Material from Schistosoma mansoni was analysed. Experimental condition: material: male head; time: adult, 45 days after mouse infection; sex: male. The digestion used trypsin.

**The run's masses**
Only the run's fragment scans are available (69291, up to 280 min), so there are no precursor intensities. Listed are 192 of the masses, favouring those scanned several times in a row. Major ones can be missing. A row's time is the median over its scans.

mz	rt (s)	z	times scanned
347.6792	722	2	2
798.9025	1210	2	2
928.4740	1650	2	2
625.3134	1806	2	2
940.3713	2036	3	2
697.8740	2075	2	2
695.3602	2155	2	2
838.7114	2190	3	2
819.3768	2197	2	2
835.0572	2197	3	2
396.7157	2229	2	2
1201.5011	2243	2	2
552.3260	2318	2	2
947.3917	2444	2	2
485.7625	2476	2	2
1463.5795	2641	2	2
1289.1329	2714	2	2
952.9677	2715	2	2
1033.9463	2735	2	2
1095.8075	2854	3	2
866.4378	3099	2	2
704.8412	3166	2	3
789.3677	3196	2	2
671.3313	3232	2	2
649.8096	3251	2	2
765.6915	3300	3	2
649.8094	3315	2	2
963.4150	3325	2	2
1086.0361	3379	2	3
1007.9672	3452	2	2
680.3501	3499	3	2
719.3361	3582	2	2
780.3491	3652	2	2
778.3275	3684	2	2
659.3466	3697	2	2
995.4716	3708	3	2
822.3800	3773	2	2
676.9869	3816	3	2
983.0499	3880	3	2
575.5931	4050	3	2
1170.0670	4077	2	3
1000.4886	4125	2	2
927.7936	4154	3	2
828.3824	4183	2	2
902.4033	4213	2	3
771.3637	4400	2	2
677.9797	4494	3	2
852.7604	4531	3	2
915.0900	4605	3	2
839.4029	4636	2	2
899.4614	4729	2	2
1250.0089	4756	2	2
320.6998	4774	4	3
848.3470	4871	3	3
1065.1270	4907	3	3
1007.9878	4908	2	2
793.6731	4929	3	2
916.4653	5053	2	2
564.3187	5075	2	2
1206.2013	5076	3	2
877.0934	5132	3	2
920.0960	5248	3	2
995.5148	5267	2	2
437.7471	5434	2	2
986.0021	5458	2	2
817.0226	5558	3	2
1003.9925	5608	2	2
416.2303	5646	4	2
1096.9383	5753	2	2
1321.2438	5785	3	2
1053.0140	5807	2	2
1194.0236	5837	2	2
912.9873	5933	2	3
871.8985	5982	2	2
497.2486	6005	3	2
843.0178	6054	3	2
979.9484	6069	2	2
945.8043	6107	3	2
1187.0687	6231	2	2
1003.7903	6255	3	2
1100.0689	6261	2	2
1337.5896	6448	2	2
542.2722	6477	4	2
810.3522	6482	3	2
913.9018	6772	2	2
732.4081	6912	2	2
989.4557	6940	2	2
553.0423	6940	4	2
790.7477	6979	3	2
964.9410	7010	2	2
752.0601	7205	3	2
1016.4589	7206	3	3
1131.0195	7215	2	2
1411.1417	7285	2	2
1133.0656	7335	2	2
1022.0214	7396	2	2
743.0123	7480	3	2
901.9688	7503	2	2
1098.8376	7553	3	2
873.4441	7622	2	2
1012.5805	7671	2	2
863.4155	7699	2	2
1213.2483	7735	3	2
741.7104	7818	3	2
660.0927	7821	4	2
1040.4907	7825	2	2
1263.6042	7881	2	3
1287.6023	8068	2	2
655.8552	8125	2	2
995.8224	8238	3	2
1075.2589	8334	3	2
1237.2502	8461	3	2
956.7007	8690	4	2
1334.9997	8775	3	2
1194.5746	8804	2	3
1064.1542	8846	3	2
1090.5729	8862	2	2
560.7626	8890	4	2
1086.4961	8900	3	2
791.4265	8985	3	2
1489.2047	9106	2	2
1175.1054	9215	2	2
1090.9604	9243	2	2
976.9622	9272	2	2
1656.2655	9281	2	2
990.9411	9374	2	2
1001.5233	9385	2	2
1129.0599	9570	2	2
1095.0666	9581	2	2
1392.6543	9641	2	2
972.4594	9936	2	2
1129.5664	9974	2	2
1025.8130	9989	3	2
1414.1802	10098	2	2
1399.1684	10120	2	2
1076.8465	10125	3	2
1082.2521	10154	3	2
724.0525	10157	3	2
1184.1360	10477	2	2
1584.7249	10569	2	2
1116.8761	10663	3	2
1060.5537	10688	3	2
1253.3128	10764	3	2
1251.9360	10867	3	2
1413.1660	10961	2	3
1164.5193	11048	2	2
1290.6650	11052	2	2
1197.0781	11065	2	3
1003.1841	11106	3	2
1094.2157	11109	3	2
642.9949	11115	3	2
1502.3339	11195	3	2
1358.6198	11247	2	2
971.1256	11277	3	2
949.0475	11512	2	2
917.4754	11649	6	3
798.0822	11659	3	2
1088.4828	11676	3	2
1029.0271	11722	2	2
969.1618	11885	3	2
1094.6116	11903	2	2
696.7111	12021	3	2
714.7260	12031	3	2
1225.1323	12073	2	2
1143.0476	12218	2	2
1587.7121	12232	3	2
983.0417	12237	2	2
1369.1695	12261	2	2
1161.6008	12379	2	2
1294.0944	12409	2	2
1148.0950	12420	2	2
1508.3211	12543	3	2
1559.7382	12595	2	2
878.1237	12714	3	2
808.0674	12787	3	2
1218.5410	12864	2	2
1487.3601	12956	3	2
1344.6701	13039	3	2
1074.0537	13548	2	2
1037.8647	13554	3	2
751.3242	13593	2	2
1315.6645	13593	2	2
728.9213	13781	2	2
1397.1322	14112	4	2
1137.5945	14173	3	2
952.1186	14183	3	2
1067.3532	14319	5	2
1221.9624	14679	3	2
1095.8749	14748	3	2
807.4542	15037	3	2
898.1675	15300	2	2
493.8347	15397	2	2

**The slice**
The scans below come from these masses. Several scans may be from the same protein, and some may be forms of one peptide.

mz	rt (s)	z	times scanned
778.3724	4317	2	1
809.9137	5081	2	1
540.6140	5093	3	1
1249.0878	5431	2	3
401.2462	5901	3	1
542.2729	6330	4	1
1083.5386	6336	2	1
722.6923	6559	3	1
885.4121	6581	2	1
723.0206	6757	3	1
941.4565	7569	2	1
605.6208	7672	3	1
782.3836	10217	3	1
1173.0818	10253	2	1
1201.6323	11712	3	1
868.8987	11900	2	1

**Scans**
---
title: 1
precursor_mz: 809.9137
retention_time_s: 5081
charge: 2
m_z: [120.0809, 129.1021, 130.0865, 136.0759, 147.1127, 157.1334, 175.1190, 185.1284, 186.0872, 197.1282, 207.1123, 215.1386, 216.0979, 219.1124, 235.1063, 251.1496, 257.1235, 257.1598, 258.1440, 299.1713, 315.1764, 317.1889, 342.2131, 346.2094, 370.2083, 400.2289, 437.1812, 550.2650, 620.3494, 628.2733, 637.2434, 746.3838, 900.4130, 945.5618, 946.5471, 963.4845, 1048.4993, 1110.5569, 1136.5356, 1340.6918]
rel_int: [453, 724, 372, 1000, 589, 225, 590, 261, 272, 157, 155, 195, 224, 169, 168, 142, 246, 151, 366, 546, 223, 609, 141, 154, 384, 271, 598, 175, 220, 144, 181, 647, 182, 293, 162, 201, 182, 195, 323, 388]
Rank 1: LANAIHVDEFYAQK (prob. 0.99)
Protein: Calcium uniporter protein (A0A3Q0KH70)
What each peak is:
* 147.1127 = y1
* 346.2094 = y3
* 900.4130 = y7
* 1136.5356 = y9
* 185.1284 = b2
* 299.1713 = b3
* 370.2083 = b4
* 620.3494 = b6
* 963.4845 = b9
* 1110.5569 = b10
* 129.1021 = y1-H2O
* 130.0865 = y1-NH3
* 257.1598 = y2-H2O
* 258.1440 = y2-NH3
* 157.1334 = a2
* 342.2131 = a4
* 186.0872 = int AN
* 207.1123 = int YA-CO
* 235.1063 = int YA
* 251.1496 = int IH
* 257.1235 = int ANA
* 120.0809 = immonium F
* 136.0759 = immonium Y

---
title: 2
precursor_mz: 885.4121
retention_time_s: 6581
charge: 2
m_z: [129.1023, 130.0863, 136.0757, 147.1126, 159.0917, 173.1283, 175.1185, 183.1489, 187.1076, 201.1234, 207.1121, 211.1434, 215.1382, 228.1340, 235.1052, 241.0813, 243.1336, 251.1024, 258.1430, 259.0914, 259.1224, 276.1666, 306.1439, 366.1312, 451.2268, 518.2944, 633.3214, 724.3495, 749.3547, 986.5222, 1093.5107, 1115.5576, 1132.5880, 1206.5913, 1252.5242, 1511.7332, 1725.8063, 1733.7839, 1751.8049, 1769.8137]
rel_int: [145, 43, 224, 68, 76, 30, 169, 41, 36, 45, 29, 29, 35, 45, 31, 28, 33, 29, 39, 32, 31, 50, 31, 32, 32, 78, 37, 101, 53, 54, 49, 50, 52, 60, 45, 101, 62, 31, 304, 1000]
Rank 1: EESYEETIRDLTER (prob. 0.90)
Protein: Tropomyosin-1 (P42637)
What each peak is:
* 175.1185 = y1
* 518.2944 = y4
* 633.3214 = y5
* 1132.5880 = y9
* 1511.7332 = y12
* 259.0914 = b2
* 1252.5242 = b10
* 986.5222 = y8-NH3
* 1115.5576 = y9-NH3
* 241.0813 = b2-H2O
* 1769.8137 = prec
* 136.0757 = immonium Y

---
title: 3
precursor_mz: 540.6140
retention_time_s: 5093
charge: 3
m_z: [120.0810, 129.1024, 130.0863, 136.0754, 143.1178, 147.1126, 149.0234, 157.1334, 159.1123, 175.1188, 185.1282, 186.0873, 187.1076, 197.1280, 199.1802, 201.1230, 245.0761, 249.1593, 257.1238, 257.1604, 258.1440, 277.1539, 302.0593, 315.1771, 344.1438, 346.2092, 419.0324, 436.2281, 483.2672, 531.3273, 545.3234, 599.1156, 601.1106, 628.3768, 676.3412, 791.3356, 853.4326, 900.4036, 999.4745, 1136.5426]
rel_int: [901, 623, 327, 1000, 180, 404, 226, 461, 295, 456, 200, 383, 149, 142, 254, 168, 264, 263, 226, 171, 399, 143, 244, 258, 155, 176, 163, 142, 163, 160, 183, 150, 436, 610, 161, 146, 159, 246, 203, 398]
Rank 1: LANAIHVDEFYAQK with an M+1 precursor (prob. 0.90)
Protein: Calcium uniporter protein (A0A3Q0KH70)
What each peak is:
* 147.1126 = y1
* 346.2092 = y3
* 900.4036 = y7
* 999.4745 = y8
* 1136.5426 = y9
* 185.1282 = b2
* 129.1024 = y1-H2O
* 130.0863 = y1-NH3
* 257.1604 = y2-H2O
* 258.1440 = y2-NH3
* 157.1334 = a2
* 257.1238 = int ANA
* 344.1438 = int VDE
* 436.2281 = int NAIH
* 120.0810 = immonium F
* 136.0754 = immonium Y

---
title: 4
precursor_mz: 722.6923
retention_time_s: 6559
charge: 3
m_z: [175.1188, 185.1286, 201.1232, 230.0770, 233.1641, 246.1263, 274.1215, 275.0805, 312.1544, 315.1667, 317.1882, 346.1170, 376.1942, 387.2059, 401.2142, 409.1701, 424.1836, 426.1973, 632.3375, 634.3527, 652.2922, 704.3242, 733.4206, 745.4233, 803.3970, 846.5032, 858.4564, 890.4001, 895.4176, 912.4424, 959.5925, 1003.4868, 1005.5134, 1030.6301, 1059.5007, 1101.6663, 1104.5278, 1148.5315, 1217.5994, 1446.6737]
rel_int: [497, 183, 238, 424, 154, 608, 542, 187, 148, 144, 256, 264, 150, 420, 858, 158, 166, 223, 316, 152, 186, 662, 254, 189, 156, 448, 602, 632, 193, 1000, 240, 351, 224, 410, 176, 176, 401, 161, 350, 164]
Rank 1: LQNEVDHLEDDLLAEKER (prob. 0.90)
Protein: Tropomyosin-1 (P42637)
What each peak is:
* 175.1188 = y1
* 632.3375 = y5
* 745.4233 = y6
* 1217.5994 = y10
* 803.3970 = b14++

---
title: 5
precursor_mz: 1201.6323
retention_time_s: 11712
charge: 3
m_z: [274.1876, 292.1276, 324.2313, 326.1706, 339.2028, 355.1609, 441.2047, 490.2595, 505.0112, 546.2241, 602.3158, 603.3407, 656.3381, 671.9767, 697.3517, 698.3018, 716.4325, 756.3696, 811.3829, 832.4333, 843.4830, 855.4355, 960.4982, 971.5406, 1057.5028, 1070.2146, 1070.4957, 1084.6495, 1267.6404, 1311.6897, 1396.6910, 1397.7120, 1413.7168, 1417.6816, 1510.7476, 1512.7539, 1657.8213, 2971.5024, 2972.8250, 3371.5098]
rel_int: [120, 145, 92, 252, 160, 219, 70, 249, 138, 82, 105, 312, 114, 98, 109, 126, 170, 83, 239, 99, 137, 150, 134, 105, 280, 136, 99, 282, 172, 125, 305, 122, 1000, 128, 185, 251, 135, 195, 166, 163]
Rank 1: LKDPLLYQLPLQQTEYM(+15.99)VPEQVEDILNQTK (prob. 0.90)
Protein: Calcium uniporter protein (A0A3Q0KH70)
What each peak is:
* 490.2595 = y4
* 603.3407 = y5
* 716.4325 = y6
* 960.4982 = y8
* 1413.7168 = y12
* 843.4830 = b7
* 971.5406 = b8
* 1084.6495 = b9
* 1396.6910 = y12-NH3
* 339.2028 = b3-H2O
* 326.1706 = int DPL
* 355.1609 = int PEQ
* 697.3517 = int PLQQTE

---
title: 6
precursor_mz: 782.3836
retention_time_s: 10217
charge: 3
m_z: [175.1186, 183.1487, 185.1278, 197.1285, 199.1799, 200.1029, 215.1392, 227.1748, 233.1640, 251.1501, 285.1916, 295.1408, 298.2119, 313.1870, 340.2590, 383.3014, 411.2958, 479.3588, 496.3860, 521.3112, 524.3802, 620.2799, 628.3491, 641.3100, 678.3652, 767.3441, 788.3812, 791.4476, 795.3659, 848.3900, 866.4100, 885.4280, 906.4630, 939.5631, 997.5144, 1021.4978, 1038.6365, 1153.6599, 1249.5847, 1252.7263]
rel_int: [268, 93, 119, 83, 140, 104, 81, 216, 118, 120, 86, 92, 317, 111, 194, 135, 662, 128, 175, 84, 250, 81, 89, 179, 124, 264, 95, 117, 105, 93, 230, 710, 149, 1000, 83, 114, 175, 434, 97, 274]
Rank 1: LHISNLDFGVNNDDINELFR (prob. 0.90)
Protein: RNA and export factor binding protein, putative (A0A3Q0KBU1)
What each peak is:
* 175.1186 = y1
* 678.3652 = y5
* 791.4476 = y6
* 906.4630 = y7
* 1021.4978 = y8
* 1249.5847 = y10
* 251.1501 = b2
* 997.5144 = b9

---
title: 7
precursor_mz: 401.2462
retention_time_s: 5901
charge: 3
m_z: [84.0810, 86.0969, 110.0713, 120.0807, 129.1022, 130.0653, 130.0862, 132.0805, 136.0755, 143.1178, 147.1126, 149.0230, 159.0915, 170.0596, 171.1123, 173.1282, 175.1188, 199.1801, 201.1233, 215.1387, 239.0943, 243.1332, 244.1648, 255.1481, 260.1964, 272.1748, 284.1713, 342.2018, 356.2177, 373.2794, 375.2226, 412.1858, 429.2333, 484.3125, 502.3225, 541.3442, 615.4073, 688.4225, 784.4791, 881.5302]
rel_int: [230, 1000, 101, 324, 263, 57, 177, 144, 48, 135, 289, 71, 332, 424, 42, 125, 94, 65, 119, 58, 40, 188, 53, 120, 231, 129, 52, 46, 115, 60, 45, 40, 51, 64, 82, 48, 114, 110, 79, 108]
Rank 1: unidentified

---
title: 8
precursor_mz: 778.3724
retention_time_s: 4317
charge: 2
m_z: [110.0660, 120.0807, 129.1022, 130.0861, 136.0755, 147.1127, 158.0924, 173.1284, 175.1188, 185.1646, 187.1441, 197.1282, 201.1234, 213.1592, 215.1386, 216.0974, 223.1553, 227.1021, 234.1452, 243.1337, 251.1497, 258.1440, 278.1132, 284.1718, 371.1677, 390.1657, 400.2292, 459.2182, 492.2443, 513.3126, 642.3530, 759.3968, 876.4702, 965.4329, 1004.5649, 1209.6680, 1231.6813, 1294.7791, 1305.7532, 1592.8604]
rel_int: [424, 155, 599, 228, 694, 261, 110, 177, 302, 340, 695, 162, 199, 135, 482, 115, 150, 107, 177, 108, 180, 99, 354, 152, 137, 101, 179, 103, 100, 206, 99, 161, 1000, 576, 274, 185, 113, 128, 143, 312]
Rank 1: TIYNVPEYYEHK (prob. 0.90)
Protein: NADH dehydrogenase [ubiquinone] flavoprotein 3, mitochondrial (A0AA82N808)
What each peak is:
* 147.1127 = y1
* 284.1718 = y2
* 965.4329 = y7
* 215.1386 = b2
* 492.2443 = b4
* 129.1022 = y1-H2O
* 130.0861 = y1-NH3
* 197.1282 = b2-H2O
* 187.1441 = a2
* 390.1657 = int PEY
* 136.0755 = immonium Y
Probable co-eluting peptide: LVNATQNPYTNIKPHELPQR, 3+, precursor 778.42. Ions: y1 175.1188, b2 213.1592, y3 400.2292, y4 513.3126, y5 642.3530, y7 876.4702, y8 1004.5649, y10 1231.6813, y13 1592.8604

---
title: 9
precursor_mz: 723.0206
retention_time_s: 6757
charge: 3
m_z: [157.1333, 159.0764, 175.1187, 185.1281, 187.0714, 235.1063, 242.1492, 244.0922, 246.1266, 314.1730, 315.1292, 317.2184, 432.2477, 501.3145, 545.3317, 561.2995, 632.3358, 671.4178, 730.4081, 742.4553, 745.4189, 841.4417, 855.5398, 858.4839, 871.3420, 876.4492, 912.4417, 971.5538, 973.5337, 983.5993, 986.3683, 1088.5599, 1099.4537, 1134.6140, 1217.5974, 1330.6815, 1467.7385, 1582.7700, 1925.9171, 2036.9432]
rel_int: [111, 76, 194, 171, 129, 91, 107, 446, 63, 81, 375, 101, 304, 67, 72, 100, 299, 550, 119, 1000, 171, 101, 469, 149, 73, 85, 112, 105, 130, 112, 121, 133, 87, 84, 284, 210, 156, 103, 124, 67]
Relative to scan 4, the neutral mass is about 0.98 Da heavier. The peaks in common include scan 4's y1, y5, y6 and y10.
Rank 1: LQN(+0.98)EVDHLEDDLLAEKER (prob. 0.90)
Protein: Tropomyosin-1 (P42637)
What each peak is:
* 175.1187 = y1
* 561.2995 = y4
* 632.3358 = y5
* 745.4189 = y6
* 973.5337 = y8
* 1088.5599 = y9
* 1217.5974 = y10
* 1330.6815 = y11
* 1467.7385 = y12
* 1582.7700 = y13
* 1925.9171 = y16
* 242.1492 = b2
* 2036.9432 = y17-NH3
* 314.1730 = int LAE

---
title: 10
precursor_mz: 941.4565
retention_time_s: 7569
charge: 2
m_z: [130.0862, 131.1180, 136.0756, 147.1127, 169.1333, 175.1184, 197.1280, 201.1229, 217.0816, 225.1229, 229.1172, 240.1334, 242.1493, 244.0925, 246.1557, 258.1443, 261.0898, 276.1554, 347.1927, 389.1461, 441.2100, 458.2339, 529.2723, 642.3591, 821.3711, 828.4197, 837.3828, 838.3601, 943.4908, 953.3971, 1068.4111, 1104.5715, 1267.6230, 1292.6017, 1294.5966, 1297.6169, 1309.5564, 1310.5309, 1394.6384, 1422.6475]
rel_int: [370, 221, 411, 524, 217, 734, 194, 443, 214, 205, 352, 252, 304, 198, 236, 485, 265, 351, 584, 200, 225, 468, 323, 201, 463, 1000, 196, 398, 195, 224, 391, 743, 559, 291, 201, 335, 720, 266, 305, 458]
Against scan 9, the neutral mass is about 285.14 Da lighter. Shared peaks include scan 9's b2. Moved by the same mass: scan 9's y4 to 276.1554 (y2 here), y5 to 347.1927 (y3 here), y13 to 1297.6169 (y11 here).
Rank 1: LQN(+0.98)EVDHLEDDLLAEK (prob. 0.95)
Protein: Tropomyosin-1 (P42637)
What each peak is:
* 147.1127 = y1
* 276.1554 = y2
* 347.1927 = y3
* 1297.6169 = y11
* 242.1493 = b2
* 837.3828 = b7
* 1309.5564 = b11
* 1422.6475 = b12
* 130.0862 = y1-NH3
* 258.1443 = y2-H2O
* 225.1229 = b2-NH3
* 1394.6384 = a12

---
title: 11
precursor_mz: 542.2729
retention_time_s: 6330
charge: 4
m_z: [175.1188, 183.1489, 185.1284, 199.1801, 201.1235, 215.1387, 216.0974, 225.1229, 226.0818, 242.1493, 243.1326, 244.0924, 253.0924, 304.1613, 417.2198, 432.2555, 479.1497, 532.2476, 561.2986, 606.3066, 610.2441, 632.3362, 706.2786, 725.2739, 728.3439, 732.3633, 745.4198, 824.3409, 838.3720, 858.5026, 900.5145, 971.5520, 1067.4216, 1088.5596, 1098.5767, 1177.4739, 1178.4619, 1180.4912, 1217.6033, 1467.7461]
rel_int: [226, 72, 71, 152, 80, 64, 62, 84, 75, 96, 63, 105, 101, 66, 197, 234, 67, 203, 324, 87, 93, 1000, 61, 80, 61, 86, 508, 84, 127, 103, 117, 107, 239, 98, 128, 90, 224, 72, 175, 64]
Same neutral mass as scan 4, in a different charge state, but 4 min earlier. The peaks in common include that scan's y1, y5, y6 and y10.
Rank 1: LQNEVDHLEDDLLAEKER (prob. 0.99)
Protein: Tropomyosin-1 (P42637)
What each peak is:
* 175.1188 = y1
* 304.1613 = y2
* 432.2555 = y3
* 561.2986 = y4
* 632.3362 = y5
* 745.4198 = y6
* 858.5026 = y7
* 1088.5596 = y9
* 1217.6033 = y10
* 1467.7461 = y12
* 242.1493 = b2
* 225.1229 = b2-NH3
* 185.1284 = int LA
* 215.1387 = int LE-CO
* 216.0974 = int NE-CO
* 226.0818 = int NE-H2O
* 243.1326 = int LE
* 244.0924 = int NE
* 253.0924 = int DH

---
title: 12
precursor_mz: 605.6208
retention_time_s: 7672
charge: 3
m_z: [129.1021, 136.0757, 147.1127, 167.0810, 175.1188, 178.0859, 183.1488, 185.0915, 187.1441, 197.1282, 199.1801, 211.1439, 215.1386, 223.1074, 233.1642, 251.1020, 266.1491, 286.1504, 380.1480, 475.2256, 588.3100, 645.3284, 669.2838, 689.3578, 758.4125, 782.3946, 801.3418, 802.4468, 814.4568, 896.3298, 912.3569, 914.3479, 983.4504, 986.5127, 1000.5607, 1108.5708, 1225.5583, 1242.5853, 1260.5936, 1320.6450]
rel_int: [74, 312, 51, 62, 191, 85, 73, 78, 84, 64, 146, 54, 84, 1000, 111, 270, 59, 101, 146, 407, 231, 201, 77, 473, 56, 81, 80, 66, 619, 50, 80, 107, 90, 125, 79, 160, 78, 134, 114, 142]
Rank 1: no confident match

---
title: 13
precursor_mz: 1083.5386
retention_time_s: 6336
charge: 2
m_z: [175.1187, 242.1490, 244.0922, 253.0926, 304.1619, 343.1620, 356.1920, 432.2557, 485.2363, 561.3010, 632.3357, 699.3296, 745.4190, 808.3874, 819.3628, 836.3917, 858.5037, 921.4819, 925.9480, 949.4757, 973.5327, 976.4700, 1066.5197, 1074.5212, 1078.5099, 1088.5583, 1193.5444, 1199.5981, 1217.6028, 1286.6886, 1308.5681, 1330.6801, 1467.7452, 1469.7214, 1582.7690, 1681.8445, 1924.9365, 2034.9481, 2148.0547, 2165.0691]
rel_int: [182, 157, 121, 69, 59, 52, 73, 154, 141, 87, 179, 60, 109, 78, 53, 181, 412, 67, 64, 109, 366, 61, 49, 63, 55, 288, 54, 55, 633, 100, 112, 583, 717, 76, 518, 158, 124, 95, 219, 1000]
The same neutral mass as scan 11, at another charge and at about the same time. The peaks in common include scan 11's y3, y4, y5, y6, y7, y9, y10 and y12.
Rank 1: LQNEVDHLEDDLLAEKER (prob. 0.99)
Protein: Tropomyosin-1 (P42637)
What each peak is:
* 175.1187 = y1
* 304.1619 = y2
* 432.2557 = y3
* 561.3010 = y4
* 632.3357 = y5
* 745.4190 = y6
* 858.5037 = y7
* 973.5327 = y8
* 1088.5583 = y9
* 1217.6028 = y10
* 1330.6801 = y11
* 1467.7452 = y12
* 1582.7690 = y13
* 1681.8445 = y14
* 1924.9365 = y16
* 242.1490 = b2
* 356.1920 = b3
* 485.2363 = b4
* 699.3296 = b6
* 836.3917 = b7
* 949.4757 = b8
* 1078.5099 = b9
* 1193.5444 = b10
* 1308.5681 = b11
* 1199.5981 = y10-H2O
* 819.3628 = b7-NH3
* 921.4819 = a8
* 1074.5212 = prec-H2O++
* 244.0922 = int NE
* 253.0926 = int DH
* 343.1620 = int NEV

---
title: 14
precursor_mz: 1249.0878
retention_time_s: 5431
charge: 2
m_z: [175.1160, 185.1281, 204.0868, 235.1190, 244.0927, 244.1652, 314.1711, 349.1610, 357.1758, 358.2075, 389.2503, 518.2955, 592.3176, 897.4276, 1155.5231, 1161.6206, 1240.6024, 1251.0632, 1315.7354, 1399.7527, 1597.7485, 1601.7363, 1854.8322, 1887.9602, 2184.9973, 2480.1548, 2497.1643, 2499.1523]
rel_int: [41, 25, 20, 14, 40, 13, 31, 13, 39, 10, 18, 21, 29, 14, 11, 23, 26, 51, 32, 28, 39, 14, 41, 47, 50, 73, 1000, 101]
Rank 1: ALEISEQESAQREESYEETIR (prob. 0.90)
Protein: Tropomyosin-1 (P42637)
What each peak is:
* 175.1160 = y1
* 389.2503 = y3
* 518.2955 = y4
* 897.4276 = y7
* 1155.5231 = y9
* 1597.7485 = y13
* 1854.8322 = y15
* 185.1281 = b2
* 314.1711 = b3
* 2497.1643 = prec

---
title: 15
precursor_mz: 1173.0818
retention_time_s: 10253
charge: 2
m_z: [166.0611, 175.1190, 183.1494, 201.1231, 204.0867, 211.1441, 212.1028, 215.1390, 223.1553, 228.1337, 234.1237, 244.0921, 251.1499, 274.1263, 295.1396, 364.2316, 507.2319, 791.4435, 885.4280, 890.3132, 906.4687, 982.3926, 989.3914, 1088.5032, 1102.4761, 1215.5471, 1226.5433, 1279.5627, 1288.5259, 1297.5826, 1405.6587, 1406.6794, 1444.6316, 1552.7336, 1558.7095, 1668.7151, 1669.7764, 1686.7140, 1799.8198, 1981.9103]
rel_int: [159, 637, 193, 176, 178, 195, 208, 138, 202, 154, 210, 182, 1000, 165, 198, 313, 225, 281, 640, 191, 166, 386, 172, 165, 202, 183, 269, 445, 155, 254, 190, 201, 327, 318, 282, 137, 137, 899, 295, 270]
The same neutral mass as scan 6, in a different charge state. Recurring here: scan 6's b2, y1, y6 and y7.
Rank 1: LHISNLDFGVNNDDINELFR (prob. 0.90)
Protein: RNA and export factor binding protein, putative (A0A3Q0KBU1)
What each peak is:
* 175.1190 = y1
* 791.4435 = y6
* 906.4687 = y7
* 1405.6587 = y12
* 1552.7336 = y13
* 1981.9103 = y17
* 251.1499 = b2
* 364.2316 = b3
* 223.1553 = a2

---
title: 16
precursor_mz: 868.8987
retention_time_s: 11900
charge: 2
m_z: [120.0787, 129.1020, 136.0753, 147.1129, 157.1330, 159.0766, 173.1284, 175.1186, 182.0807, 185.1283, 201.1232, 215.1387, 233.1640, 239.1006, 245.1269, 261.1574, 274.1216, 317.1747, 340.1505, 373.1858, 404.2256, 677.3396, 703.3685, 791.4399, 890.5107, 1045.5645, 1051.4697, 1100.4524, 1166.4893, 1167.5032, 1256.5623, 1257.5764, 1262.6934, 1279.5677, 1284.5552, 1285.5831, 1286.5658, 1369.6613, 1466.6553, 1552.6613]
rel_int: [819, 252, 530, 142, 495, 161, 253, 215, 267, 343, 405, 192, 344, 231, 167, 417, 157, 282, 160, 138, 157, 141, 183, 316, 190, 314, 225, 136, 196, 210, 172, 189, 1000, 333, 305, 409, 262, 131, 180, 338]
Rank 1: ALSGELDQTFAELTGY plus a sodium ion in place of a proton (+21.982 Da), site not determined (prob. 0.90)
Protein: Tropomyosin-1 (P42637)
What each peak is:
* 182.0807 = y1
* 239.1006 = y2
* 340.1505 = y3
* 1051.4697 = y9
* 1166.4893 = y10
* 1279.5677 = y11
* 1552.6613 = y14
* 185.1283 = b2
* 1284.5552 = b12
* 157.1330 = a2
* 1256.5623 = a12
* 120.0787 = immonium F
* 136.0753 = immonium Y
* 1257.5764 = a12 iso1

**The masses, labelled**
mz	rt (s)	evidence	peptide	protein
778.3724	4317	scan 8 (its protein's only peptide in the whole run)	TIYNVPEYYEHK	NADH dehydrogenase [ubiquinone] flavoprotein 3, mitochondrial (A0AA82N808) (rests on one peptide)
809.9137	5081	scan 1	LANAIHVDEFYAQK	Calcium uniporter protein (A0A3Q0KH70)
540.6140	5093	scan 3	LANAIHVDEFYAQK with an M+1 precursor	Calcium uniporter protein (A0A3Q0KH70)
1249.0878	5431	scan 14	ALEISEQESAQREESYEETIR	Tropomyosin-1 (P42637)
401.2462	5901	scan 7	no label	-
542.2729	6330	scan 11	LQNEVDHLEDDLLAEKER	Tropomyosin-1 (P42637)
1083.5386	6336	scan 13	LQNEVDHLEDDLLAEKER	Tropomyosin-1 (P42637)
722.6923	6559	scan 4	LQNEVDHLEDDLLAEKER	Tropomyosin-1 (P42637)
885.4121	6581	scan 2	EESYEETIRDLTER	Tropomyosin-1 (P42637)
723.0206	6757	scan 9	LQN(+0.98)EVDHLEDDLLAEKER	Tropomyosin-1 (P42637)
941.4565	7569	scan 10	LQN(+0.98)EVDHLEDDLLAEK	Tropomyosin-1 (P42637)
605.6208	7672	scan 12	no label	-
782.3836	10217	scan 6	LHISNLDFGVNNDDINELFR	RNA and export factor binding protein, putative (A0A3Q0KBU1)
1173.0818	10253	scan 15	LHISNLDFGVNNDDINELFR	RNA and export factor binding protein, putative (A0A3Q0KBU1)
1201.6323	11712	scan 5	LKDPLLYQLPLQQTEYM(+15.99)VPEQVEDILNQTK	Calcium uniporter protein (A0A3Q0KH70)
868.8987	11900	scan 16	ALSGELDQTFAELTGY + a sodium ion in place of a proton (+21.982 Da) (site open)	Tropomyosin-1 (P42637)

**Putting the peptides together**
- Scans 1, 3 and 5: 2 peptides of Calcium uniporter protein (A0A3Q0KH70). These scans cover residues 149-162 and 297-326 of its 331 residues.
- Scans 2, 4, 9, 10, 11, 13, 14 and 16: 5 peptides of Tropomyosin-1 (P42637). These scans cover residues 206-231, 249-266 and 269-284 of its 284 residues.